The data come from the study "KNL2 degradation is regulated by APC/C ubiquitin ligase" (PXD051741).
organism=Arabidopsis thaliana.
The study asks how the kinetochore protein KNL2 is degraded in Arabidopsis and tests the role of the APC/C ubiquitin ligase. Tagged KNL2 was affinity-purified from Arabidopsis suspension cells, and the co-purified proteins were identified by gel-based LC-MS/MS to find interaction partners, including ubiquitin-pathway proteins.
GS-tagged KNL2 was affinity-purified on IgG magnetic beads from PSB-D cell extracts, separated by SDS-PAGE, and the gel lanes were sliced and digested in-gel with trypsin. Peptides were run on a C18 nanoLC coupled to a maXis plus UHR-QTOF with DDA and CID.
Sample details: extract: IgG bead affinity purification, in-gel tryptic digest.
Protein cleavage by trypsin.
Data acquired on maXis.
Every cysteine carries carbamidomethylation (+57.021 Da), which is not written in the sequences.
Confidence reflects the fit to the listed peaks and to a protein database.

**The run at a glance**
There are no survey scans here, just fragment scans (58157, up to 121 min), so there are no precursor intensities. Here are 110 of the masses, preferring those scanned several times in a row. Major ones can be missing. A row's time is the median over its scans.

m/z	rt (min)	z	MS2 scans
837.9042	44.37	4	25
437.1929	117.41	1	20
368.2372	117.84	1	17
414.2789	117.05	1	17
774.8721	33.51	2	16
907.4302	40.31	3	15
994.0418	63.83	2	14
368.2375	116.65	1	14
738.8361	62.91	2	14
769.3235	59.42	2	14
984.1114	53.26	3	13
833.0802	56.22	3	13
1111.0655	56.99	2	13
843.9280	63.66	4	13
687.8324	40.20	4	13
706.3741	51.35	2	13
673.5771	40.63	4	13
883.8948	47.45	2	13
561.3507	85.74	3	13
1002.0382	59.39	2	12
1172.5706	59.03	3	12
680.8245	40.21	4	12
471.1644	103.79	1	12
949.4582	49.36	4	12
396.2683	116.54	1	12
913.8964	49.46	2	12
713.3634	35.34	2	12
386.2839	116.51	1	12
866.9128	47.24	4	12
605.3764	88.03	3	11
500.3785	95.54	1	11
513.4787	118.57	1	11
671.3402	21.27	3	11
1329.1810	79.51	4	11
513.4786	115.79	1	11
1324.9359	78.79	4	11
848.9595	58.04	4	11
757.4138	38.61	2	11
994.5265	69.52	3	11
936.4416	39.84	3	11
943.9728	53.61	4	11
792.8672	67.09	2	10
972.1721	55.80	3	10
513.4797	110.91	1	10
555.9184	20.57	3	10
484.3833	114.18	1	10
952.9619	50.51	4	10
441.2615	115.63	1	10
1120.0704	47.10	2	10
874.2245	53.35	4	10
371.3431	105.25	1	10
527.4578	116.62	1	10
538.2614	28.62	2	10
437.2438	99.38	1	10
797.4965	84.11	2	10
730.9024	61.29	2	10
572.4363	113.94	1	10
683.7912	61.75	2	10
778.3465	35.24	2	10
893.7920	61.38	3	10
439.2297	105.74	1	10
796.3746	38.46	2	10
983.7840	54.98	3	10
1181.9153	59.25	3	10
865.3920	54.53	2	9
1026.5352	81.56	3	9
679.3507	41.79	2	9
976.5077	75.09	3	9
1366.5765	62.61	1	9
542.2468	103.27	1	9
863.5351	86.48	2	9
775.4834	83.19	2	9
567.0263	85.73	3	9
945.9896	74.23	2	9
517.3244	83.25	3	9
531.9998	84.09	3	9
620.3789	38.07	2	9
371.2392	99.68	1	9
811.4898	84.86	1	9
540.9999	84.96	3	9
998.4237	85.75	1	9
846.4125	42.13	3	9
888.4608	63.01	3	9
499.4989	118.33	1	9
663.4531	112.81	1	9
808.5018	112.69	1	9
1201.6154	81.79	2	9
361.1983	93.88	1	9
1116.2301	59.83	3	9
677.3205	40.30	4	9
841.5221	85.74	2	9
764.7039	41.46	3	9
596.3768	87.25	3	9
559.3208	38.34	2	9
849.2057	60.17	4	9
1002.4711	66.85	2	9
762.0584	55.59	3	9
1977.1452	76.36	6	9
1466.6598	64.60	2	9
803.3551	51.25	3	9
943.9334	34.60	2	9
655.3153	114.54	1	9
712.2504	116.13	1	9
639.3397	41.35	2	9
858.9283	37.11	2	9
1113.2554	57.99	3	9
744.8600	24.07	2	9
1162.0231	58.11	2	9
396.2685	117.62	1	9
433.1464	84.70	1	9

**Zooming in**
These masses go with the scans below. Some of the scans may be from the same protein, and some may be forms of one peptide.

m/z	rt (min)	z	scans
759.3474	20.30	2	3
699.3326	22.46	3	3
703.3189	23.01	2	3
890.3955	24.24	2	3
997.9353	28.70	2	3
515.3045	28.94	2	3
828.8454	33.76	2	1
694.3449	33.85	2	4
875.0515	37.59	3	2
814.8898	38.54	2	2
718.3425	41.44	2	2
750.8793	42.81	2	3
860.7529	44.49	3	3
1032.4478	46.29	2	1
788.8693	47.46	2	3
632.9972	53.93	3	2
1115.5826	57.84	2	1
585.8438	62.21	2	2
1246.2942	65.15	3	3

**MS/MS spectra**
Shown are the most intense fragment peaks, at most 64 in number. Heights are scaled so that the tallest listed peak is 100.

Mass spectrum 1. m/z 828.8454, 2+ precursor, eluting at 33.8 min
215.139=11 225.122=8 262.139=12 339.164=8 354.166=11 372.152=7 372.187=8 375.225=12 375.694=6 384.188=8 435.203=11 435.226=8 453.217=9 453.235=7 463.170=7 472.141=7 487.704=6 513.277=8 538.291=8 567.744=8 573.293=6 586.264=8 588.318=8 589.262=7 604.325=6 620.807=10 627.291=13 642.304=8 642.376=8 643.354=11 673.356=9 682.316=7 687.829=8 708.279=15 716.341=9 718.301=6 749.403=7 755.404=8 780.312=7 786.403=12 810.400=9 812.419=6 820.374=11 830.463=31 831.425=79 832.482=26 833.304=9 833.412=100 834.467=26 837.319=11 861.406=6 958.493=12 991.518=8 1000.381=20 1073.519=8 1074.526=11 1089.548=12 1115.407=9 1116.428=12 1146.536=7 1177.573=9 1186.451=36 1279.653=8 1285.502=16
Assignment: EIEVADYESSDEDR
ID confidence: 90%
Next best: nothing close
Protein: E3 ubiquitin ligase PQT3-like (At5g47430, B9DFV2)
Annotated peaks: 708.279 -> y6, 837.319 -> y7, 1000.381 -> y8, 1115.407 -> y9, 1186.451 -> y10, 1285.502 -> y11, 820.374 -> b7, 225.122 -> b2-H2O, 354.166 -> b3-H2O, 453.235 -> b4-H2O, 215.139 -> a2

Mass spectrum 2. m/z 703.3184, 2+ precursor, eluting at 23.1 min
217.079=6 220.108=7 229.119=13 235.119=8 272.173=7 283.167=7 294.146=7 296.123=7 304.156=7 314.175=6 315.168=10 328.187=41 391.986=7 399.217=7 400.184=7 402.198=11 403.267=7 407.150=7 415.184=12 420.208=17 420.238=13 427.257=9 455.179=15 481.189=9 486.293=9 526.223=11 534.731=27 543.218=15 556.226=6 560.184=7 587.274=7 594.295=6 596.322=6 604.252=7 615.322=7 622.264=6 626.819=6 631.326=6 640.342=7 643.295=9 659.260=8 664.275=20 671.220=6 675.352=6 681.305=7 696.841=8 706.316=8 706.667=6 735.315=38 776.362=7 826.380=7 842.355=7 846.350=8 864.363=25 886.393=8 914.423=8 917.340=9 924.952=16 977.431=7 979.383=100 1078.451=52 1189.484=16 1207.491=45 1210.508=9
Assignment: VVEVDEAEDEGSK
ID confidence: 99%
Next best: nothing close
Protein: Uncharacterized protein (C24_LOCUS8510, A0A5S9X0A5)
Annotated peaks: 420.208 -> y4, 664.275 -> y6, 735.315 -> y7, 864.363 -> y8, 979.383 -> y9, 1078.451 -> y10, 1207.491 -> y11, 604.252 -> y11^2+, 328.187 -> b3, 427.257 -> b4, 402.198 -> y4-H2O, 846.350 -> y8-H2O, 481.189 -> y9-H2O^2+, 1189.484 -> y11-H2O, 229.119 -> internal-VE, 415.184 -> internal-VDEA

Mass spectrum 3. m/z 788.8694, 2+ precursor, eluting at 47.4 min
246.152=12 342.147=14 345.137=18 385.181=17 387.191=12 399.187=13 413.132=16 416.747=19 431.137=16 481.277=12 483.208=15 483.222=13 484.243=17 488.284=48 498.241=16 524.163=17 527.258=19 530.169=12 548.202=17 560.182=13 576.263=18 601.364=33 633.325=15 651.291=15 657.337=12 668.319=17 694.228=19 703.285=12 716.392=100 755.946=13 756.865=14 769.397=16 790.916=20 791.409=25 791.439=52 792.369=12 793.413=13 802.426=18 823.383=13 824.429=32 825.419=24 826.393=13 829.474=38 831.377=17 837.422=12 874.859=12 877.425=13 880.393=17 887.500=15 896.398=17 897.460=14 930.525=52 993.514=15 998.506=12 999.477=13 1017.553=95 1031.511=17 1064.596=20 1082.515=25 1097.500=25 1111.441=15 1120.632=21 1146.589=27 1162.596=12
Assignment: EADDESTIDILEAR
ID confidence: 99%
Next best: nothing close
Protein: Calmodulin-binding transcription activator 3 (CAMTA3, Q8GSA7)
Annotated peaks: 246.152 -> y2, 488.284 -> y4, 601.364 -> y5, 716.392 -> y6, 829.474 -> y7, 930.525 -> y8, 1017.553 -> y9, 1146.589 -> y10, 431.137 -> b4, 560.182 -> b5, 413.132 -> b4-H2O

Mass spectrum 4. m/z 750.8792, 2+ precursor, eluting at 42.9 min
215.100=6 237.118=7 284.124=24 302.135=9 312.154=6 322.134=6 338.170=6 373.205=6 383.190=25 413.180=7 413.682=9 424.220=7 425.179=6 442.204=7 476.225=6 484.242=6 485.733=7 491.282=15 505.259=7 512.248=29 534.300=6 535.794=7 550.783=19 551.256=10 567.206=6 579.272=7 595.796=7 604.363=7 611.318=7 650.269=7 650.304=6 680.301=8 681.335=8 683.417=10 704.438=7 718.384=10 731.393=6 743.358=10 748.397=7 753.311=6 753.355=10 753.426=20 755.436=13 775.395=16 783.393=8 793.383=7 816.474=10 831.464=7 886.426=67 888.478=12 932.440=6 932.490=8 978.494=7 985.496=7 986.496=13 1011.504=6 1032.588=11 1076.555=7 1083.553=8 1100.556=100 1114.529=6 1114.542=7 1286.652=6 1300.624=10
Assignment: DVSVPDIGNVEQTK
ID confidence: 99%
Next best: nothing close
Protein: Condensin-1 complex subunit CAP-D2 (CAP-D2, A0A1I9LM04)
Annotated peaks: 505.259 -> y4, 718.384 -> y6, 775.395 -> y7, 888.478 -> y8, 1100.556 -> y10, 550.783 -> y10^2+, 1286.652 -> y12, 215.100 -> b2, 302.135 -> b3, 783.393 -> b8, 985.496 -> y9-H2O, 986.496 -> y9-NH3, 1083.553 -> y10-NH3, 284.124 -> b3-H2O, 383.190 -> b4-H2O, 978.494 -> b10-H2O, 312.154 -> internal-VPD

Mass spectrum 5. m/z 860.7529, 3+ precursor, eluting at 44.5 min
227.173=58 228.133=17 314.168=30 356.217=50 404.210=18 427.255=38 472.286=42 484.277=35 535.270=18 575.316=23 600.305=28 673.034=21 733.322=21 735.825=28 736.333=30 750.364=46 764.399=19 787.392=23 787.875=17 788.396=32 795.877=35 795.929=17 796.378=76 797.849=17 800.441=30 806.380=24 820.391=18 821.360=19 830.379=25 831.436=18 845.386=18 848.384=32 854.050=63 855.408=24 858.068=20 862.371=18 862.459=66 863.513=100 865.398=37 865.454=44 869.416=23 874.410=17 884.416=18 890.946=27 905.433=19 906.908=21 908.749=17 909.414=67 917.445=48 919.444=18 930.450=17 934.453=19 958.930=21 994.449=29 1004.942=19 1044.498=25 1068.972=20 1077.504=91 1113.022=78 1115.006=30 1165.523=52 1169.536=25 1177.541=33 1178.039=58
Assignment: ILEAGNDSTENVGSVGHIPDLESAR
ID confidence: 90%
Next best: nothing close
Protein: E3 ubiquitin ligase PQT3-like (At5g47430, B9DFV2)
Annotated peaks: 575.316 -> y5, 787.392 -> y7, 890.946 -> y17^2+, 934.453 -> y18^2+, 1077.504 -> y21^2+, 1113.022 -> y22^2+, 1177.541 -> y23^2+, 227.173 -> b2, 356.217 -> b3, 427.255 -> b4, 484.277 -> b5, 314.168 -> internal-LEA, 1178.039 -> y23^2+ isotope

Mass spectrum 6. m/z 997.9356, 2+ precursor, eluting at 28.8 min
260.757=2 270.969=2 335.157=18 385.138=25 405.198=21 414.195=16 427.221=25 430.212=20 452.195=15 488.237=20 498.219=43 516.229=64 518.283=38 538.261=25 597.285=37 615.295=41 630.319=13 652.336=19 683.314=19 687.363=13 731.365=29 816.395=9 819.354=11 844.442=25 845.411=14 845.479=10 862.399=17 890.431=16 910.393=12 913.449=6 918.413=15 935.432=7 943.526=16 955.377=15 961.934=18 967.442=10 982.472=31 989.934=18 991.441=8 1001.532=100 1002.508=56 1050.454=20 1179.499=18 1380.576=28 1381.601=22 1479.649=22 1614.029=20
Assignment: ESEGIVSNEDSNSEIEEK
ID confidence: 90%
Next best: nothing close
Protein: Uncharacterized protein (C24_LOCUS8510, A0A5S9X0A5)
Annotated peaks: 405.198 -> y3, 518.283 -> y4, 935.432 -> y8, 1050.454 -> y9, 1179.499 -> y10, 1380.576 -> y12, 1479.649 -> y13, 516.229 -> b5, 615.295 -> b6, 385.138 -> b4-H2O, 498.219 -> b5-H2O, 597.285 -> b6-H2O, 488.237 -> a5

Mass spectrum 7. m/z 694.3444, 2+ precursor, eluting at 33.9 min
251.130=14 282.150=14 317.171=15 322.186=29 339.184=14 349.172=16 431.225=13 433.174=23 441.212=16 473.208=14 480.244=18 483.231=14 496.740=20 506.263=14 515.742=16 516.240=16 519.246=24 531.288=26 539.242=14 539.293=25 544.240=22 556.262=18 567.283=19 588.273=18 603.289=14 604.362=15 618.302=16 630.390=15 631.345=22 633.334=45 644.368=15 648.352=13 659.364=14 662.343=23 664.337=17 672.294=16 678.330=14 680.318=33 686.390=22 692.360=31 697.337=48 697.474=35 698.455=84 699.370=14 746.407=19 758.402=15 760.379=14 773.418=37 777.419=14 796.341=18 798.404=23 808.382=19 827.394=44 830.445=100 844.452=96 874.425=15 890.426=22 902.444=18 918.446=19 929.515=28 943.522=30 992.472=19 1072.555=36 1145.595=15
Assignment: APM[Oxidation]EVAEITSAPR
ID confidence: 99%
Next best: nothing close
Protein: E3 ubiquitin ligase PQT3-like (At5g47430, B9DFV2)
Annotated peaks: 531.288 -> y5, 644.368 -> y6, 773.418 -> y7, 844.452 -> y8, 943.522 -> y9, 1072.555 -> y10, 544.240 -> b5, 480.244 -> b5-CH4SO

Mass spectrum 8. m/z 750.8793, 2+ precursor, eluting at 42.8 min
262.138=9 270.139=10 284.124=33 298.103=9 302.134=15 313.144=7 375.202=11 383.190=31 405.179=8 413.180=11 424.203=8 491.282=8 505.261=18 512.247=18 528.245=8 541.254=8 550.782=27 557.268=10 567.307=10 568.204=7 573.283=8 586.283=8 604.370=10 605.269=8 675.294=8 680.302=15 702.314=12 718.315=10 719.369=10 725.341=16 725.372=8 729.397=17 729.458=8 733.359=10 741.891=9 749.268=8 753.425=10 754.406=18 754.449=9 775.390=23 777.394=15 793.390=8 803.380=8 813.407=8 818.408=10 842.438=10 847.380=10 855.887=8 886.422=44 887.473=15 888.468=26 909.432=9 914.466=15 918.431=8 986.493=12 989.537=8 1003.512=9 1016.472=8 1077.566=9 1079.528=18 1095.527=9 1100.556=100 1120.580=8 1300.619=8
Same precursor as scan 4 and at about the same time. The peaks in common include scan 4's b3, y4, y7, y8, y10 and y10^2+.
Assignment: DVSVPDIGNVEQTK
ID confidence: 90%
Next best: nothing close
Protein: Condensin-1 complex subunit CAP-D2 (CAP-D2, A0A1I9LM04)
Annotated peaks: 505.261 -> y4, 775.390 -> y7, 888.468 -> y8, 1003.512 -> y9, 1100.556 -> y10, 550.782 -> y10^2+, 302.134 -> b3, 284.124 -> b3-H2O, 383.190 -> b4-H2O

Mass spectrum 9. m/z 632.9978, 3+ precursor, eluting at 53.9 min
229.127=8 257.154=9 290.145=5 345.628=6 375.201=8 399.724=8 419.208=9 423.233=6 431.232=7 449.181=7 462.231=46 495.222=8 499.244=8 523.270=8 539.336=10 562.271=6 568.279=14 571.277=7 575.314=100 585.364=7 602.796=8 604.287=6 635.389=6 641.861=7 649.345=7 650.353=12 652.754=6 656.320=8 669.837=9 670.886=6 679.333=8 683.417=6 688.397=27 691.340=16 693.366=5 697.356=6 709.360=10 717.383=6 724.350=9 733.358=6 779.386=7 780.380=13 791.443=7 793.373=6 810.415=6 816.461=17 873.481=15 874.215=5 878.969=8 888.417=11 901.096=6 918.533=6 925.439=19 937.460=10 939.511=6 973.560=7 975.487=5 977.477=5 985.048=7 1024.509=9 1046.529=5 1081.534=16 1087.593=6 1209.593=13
Assignment: FSPVHELDVGQILSEAR
ID confidence: 99%
Next best: nothing close
Protein: Calmodulin-binding transcription activator 3 (CAMTA3, Q8GSA7)
Annotated peaks: 375.201 -> y3, 462.231 -> y4, 575.314 -> y5, 688.397 -> y6, 816.461 -> y7, 873.481 -> y8, 1087.593 -> y10, 431.232 -> b4, 568.279 -> b5, 810.415 -> b7, 925.439 -> b8, 1024.509 -> b9, 1081.534 -> b10, 1209.593 -> b11, 229.127 -> y2-NH3, 399.724 -> y7-H2O^2+, 679.333 -> b6-H2O, 495.222 -> internal-HELD, 691.340 -> internal-PVHELD

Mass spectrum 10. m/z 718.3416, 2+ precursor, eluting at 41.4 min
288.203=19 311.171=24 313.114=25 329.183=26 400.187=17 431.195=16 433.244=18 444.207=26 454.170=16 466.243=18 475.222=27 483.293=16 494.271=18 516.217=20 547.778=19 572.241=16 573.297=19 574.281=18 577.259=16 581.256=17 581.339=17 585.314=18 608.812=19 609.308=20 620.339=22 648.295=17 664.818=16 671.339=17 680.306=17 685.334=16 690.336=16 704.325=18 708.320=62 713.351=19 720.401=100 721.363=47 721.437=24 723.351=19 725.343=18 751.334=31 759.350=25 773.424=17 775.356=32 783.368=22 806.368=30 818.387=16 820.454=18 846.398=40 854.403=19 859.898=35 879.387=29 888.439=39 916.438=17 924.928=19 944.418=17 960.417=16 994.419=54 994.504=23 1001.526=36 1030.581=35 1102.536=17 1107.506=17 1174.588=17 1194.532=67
Assignment: QLSIDQFENEGR
ID confidence: 99%
Next best: nothing close
Protein: Serine/threonine-protein phosphatase BSL2 (BSL2, Q9SJF0) (or a close relative)
Annotated peaks: 475.222 -> y4, 751.334 -> y6, 879.387 -> y7, 994.419 -> y8, 1107.506 -> y9, 1194.532 -> y10, 329.183 -> b3, 431.195 -> y7-H2O^2+, 311.171 -> b3-H2O, 944.418 -> b8-NH3

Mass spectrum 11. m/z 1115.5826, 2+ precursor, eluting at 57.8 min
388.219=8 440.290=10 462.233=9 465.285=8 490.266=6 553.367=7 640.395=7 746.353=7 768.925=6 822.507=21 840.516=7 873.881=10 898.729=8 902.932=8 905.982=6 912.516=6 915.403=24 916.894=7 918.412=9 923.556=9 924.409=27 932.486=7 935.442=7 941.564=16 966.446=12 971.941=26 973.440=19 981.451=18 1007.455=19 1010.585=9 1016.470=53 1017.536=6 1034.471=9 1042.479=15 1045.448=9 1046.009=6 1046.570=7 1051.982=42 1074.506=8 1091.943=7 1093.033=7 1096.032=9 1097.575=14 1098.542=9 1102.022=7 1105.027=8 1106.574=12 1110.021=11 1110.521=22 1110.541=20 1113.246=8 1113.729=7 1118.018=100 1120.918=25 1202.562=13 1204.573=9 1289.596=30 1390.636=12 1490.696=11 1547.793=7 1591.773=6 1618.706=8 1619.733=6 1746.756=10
Assignment: VLQVLSSLTSPIDDSNVGTER
ID confidence: 90%
Next best: nothing close
Protein: a variant or close relative of E3 ubiquitin-protein ligase UPL2 (UPL2, Q8H0T4)
Annotated peaks: 462.233 -> y4, 1202.562 -> y11, 1289.596 -> y12, 1390.636 -> y13, 440.290 -> b4, 553.367 -> b5, 640.395 -> b6, 840.516 -> b8, 941.564 -> b9, 822.507 -> b8-H2O, 923.556 -> b9-H2O, 1010.585 -> b10-H2O, 1106.574 -> precursor-H2O^2+

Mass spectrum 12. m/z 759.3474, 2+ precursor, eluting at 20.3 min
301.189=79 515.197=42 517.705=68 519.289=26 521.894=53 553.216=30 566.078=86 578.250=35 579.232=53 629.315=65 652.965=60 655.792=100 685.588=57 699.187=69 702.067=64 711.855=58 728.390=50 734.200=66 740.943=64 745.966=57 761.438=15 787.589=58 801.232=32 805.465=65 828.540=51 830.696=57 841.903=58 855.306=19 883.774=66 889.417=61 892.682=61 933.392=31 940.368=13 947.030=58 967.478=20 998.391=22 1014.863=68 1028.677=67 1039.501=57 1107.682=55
Assignment: EEM[Oxidation]QQQVAAGEPGK
ID confidence: 60%
Next best: none of these 40%
Protein: E3 ubiquitin ligase PQT3-like (At5g47430, B9DFV2), if the peptide is right
Annotated peaks: 301.189 -> y3, 629.315 -> y7, 728.390 -> y8, 967.478 -> y10-NH3

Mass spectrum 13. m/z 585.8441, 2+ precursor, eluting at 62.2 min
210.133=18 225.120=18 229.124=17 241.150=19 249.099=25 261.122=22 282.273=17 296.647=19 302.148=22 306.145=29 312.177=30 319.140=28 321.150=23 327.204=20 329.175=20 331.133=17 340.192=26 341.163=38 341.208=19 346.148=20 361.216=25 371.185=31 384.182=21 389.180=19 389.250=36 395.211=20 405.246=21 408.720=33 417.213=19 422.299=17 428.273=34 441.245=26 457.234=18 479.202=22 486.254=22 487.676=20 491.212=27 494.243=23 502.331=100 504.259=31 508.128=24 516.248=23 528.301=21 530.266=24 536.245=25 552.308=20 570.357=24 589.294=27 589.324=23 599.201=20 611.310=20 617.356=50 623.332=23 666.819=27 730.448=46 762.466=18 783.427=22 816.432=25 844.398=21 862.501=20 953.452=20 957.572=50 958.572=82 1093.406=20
Assignment: NVNLIDLLTR
ID confidence: 99%
Next best: nothing close
Protein: Phox (PX) domain-containing protein (SNX3, F4HZJ6)
Annotated peaks: 389.250 -> y3, 502.331 -> y4, 617.356 -> y5, 730.448 -> y6, 957.572 -> y8, 441.245 -> b4

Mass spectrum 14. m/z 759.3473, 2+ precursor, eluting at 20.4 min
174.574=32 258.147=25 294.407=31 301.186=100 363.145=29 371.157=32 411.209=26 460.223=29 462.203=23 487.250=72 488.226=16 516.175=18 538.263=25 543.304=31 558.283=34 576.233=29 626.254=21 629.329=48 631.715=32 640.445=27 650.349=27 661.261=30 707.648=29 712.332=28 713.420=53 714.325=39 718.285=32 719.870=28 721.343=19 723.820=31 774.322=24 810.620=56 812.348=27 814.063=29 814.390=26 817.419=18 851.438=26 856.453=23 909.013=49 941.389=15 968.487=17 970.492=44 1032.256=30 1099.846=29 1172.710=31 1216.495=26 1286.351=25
Assignment: EEM[Oxidation]QQQVAAGEPGK
ID confidence: 90%
Next best: nothing close
Protein: E3 ubiquitin ligase PQT3-like (At5g47430, B9DFV2)
Annotated peaks: 301.186 -> y3, 487.250 -> y5, 558.283 -> y6, 629.329 -> y7, 856.453 -> y9, 516.175 -> b4-H2O

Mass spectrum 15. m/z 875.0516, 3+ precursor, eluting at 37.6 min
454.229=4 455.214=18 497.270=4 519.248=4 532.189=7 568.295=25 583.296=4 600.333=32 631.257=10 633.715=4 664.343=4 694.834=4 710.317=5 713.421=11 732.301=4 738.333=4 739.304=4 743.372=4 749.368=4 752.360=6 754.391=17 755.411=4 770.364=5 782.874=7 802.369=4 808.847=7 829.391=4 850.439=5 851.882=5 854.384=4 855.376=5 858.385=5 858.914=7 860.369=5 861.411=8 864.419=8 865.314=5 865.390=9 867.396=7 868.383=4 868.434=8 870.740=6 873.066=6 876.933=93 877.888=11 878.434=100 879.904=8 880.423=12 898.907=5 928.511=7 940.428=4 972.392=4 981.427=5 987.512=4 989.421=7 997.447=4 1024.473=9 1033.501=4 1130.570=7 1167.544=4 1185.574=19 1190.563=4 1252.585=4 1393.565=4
Assignment: N[Deamidated]GETEVTQEQSDSSSDTNLPQEVK
ID confidence: 75%
Next best: none of these 25%
Protein: Uncharacterized protein (C24_LOCUS8510, A0A5S9X0A5), if the peptide is right
Annotated peaks: 600.333 -> y5, 713.421 -> y6, 928.511 -> y8, 1130.570 -> y10, 532.189 -> b5, 631.257 -> b6, 732.301 -> b7, 860.369 -> b8

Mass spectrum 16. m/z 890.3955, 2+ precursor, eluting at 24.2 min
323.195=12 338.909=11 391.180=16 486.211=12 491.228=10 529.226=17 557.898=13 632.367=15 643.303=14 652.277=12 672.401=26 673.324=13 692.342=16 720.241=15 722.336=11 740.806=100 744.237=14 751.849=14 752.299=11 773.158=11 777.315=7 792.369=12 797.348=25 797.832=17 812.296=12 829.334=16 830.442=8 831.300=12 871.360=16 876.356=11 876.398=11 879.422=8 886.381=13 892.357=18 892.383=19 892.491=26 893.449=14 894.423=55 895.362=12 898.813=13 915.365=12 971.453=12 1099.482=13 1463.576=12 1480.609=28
Assignment: SVLPNTTDNGESSSDEK
ID confidence: 80%
Next best: none of these 20%
Protein: Uncharacterized protein (C24_LOCUS8510, A0A5S9X0A5), if the peptide is right
Annotated peaks: 391.180 -> y3, 652.277 -> y6, 1480.609 -> y14, 740.806 -> y14^2+, 797.348 -> y15^2+, 1463.576 -> y14-NH3, 529.226 -> internal-PNTTD

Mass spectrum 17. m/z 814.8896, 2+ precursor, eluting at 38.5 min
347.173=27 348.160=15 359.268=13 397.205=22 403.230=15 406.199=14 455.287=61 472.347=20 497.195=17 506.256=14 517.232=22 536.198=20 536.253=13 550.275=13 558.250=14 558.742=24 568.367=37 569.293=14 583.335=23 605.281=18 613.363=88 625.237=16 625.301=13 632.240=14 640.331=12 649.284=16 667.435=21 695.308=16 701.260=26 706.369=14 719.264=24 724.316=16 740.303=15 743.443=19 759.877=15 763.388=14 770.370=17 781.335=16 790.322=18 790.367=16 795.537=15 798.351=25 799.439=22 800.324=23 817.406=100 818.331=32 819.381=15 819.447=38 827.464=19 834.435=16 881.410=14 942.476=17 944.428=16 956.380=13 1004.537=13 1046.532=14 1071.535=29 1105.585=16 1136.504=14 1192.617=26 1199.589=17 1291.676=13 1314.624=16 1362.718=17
Assignment: SVQDQEDDVPIIDR
ID confidence: 99%
Next best: nothing close
Protein: Condensin-1 complex subunit CAP-D2 (CAP-D2, A0A1I9LM04)
Annotated peaks: 403.230 -> y3, 613.363 -> y5, 827.464 -> y7, 942.476 -> y8, 1071.535 -> y9, 1199.589 -> y10, 1314.624 -> y11, 558.250 -> b5

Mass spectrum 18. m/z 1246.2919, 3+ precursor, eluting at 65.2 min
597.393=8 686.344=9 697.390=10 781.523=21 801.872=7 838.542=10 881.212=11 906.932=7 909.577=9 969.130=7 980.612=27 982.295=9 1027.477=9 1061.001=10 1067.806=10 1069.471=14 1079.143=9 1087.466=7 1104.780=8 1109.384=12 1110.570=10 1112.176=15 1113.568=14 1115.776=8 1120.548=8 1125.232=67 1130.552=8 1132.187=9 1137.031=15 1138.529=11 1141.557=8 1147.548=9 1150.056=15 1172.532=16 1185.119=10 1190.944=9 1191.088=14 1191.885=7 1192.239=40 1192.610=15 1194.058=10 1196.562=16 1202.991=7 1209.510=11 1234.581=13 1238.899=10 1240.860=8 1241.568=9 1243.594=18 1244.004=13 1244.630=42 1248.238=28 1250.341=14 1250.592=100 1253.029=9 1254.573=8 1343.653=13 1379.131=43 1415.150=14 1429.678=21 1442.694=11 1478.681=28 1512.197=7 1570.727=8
Assignment: IIGSLIALGAAPGTLTDPNPDFPSGSTPSDLAYAN[Deamidated]GHK
ID confidence: 45%
Next best: none of these 55%
Protein: Calmodulin-binding transcription activator 3 (CAMTA3, Q8GSA7), if the peptide is right
Annotated peaks: 801.872 -> y16^2+, 1379.131 -> y27^2+, 1478.681 -> y30^2+, 1570.727 -> y32^2+, 597.393 -> b6, 781.523 -> b8, 838.542 -> b9, 909.577 -> b10, 980.612 -> b11

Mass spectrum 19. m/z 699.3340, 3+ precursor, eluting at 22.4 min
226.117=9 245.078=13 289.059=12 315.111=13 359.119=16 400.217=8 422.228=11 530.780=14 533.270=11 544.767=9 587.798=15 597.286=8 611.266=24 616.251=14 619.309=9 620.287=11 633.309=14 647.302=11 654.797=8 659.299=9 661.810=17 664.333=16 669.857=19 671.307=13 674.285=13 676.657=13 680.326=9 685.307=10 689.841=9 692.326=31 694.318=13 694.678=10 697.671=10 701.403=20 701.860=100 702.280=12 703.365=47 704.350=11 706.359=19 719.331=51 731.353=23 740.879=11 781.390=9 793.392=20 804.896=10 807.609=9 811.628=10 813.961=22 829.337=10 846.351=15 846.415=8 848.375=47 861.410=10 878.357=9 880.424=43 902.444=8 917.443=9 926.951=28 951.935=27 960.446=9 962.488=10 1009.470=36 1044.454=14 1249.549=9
Assignment: NEDKETEKIESSSLEETK
ID confidence: 90%
Next best: nothing close
Protein: Uncharacterized protein (C24_LOCUS8510, A0A5S9X0A5)
Annotated peaks: 706.359 -> y6, 793.392 -> y7, 880.424 -> y8, 1009.470 -> y9, 740.879 -> y13^2+, 926.951 -> y16^2+, 359.119 -> b3, 616.251 -> b5, 846.351 -> b7

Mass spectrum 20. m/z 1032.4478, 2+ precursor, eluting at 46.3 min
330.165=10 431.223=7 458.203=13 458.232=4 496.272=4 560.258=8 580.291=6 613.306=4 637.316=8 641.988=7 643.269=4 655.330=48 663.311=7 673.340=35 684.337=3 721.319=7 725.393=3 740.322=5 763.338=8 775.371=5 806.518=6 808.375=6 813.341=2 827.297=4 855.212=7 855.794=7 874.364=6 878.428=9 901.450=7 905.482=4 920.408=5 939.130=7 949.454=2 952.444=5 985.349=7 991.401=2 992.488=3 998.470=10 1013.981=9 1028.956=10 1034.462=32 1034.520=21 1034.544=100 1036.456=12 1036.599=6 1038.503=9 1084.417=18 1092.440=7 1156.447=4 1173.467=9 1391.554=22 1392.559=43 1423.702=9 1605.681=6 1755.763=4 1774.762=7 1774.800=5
Assignment: TDLETLPDSGN[Deamidated]GGSNESVAAE
ID confidence: 80%
Next best: none of these 20%
Protein: Uncharacterized protein (C24_LOCUS8510, A0A5S9X0A5), if the peptide is right
Annotated peaks: 1092.440 -> y12, 1391.554 -> y15, 1605.681 -> y17, 330.165 -> b3, 560.258 -> b5, 673.340 -> b6, 1774.762 -> b18, 655.330 -> b6-H2O

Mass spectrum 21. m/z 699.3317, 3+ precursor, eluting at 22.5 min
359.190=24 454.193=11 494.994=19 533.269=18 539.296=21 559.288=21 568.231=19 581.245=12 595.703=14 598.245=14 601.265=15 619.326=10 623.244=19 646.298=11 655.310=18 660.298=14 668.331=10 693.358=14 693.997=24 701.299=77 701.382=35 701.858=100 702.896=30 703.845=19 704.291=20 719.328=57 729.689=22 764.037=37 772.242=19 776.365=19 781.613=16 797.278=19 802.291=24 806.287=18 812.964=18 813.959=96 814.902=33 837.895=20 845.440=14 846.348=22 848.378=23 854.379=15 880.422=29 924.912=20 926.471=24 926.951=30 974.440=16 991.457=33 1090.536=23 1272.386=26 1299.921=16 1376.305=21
The same precursor as scan 19 and at about the same time. Shared peaks include scan 19's b7, y8 and y16^2+.
Assignment: NEDKETEKIESSSLEETK
ID confidence: 90%
Next best: nothing close
Protein: Uncharacterized protein (C24_LOCUS8510, A0A5S9X0A5)
Annotated peaks: 619.326 -> y5, 880.422 -> y8, 926.951 -> y16^2+, 846.348 -> b7, 974.440 -> b8, 924.912 -> b16^2+, 359.190 -> y3-H2O, 776.365 -> y7-NH3, 598.245 -> b5-H2O

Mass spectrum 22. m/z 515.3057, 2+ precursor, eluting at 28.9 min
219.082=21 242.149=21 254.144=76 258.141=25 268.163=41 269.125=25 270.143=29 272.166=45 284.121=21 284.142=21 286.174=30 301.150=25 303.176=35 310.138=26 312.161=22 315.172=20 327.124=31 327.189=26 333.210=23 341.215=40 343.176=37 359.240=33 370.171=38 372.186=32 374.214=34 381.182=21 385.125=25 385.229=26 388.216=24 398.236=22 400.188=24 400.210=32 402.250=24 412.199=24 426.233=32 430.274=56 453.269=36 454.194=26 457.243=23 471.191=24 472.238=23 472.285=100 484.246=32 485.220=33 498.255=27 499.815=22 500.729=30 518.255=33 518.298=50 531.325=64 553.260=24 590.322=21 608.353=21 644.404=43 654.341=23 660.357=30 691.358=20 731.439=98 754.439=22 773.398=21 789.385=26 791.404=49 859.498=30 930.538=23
Assignment: VAQSITAAIR
ID confidence: 99%
Next best: nothing close
Protein: Emb|CAB71880.1 (MNU2, Q9FIC2)
Annotated peaks: 359.240 -> y3, 430.274 -> y4, 531.325 -> y5, 644.404 -> y6, 731.439 -> y7, 859.498 -> y8, 930.538 -> y9, 654.341 -> b7-NH3

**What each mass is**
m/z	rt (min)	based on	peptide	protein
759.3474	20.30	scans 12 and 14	EEM[Oxidation]QQQVAAGEPGK	At5g47430
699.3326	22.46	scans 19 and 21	NEDKETEKIESSSLEETK	Uncharacterized protein (A0A5S9X0A5)
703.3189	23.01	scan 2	VVEVDEAEDEGSK	Uncharacterized protein (A0A5S9X0A5)
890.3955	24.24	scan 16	SVLPNTTDNGESSSDEK (uncertain)	Uncharacterized protein (A0A5S9X0A5), if the peptide is right
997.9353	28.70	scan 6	ESEGIVSNEDSNSEIEEK	Uncharacterized protein (A0A5S9X0A5)
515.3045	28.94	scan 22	VAQSITAAIR	MNU2
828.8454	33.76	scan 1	EIEVADYESSDEDR	At5g47430
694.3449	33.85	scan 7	APM[Oxidation]EVAEITSAPR	At5g47430
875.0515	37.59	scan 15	N[Deamidated]GETEVTQEQSDSSSDTNLPQEVK (uncertain)	Uncharacterized protein (A0A5S9X0A5), if the peptide is right
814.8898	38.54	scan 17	SVQDQEDDVPIIDR	CAP-D2
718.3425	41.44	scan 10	QLSIDQFENEGR	BSL2 (or a close relative)
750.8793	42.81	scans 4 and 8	DVSVPDIGNVEQTK	CAP-D2
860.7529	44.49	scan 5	ILEAGNDSTENVGSVGHIPDLESAR	At5g47430
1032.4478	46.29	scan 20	TDLETLPDSGN[Deamidated]GGSNESVAAE (uncertain)	Uncharacterized protein (A0A5S9X0A5), if the peptide is right
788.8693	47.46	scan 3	EADDESTIDILEAR	CAMTA3
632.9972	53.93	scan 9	FSPVHELDVGQILSEAR	CAMTA3
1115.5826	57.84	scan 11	VLQVLSSLTSPIDDSNVGTER	a variant or close relative of UPL2
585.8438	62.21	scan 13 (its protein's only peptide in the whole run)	NVNLIDLLTR	SNX3 (rests on one peptide)
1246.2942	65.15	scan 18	IIGSLIALGAAPGTLTDPNPDFPSGSTPSDLAYAN[Deamidated]GHK (only a guess)	CAMTA3, if the peptide is right

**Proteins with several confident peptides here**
- Scans 1, 5, 7 and 14: 4 peptides of E3 ubiquitin ligase PQT3-like (At5g47430, B9DFV2). These scans cover residues 356-380, 414-426, 464-477 and 841-854 of its 892 residues. Scan 12 may belong here too.
- Scans 2, 6, 19 and 21: 3 peptides of Uncharacterized protein (C24_LOCUS8510, A0A5S9X0A5). These scans cover residues 73-85, 113-130 and 479-496 of its 728 residues. Scans 15, 16 and 20 may belong here too.
- Scans 3 and 9: 2 peptides of Calmodulin-binding transcription activator 3 (CAMTA3, Q8GSA7). These scans cover residues 7-23 and 561-574 of its 1032 residues. Scan 18 may belong here too.
- Scans 4, 8 and 17: 2 peptides of Condensin-1 complex subunit CAP-D2 (CAP-D2, A0A1I9LM04). These scans cover residues 107-120 and 524-537 of its 1410 residues.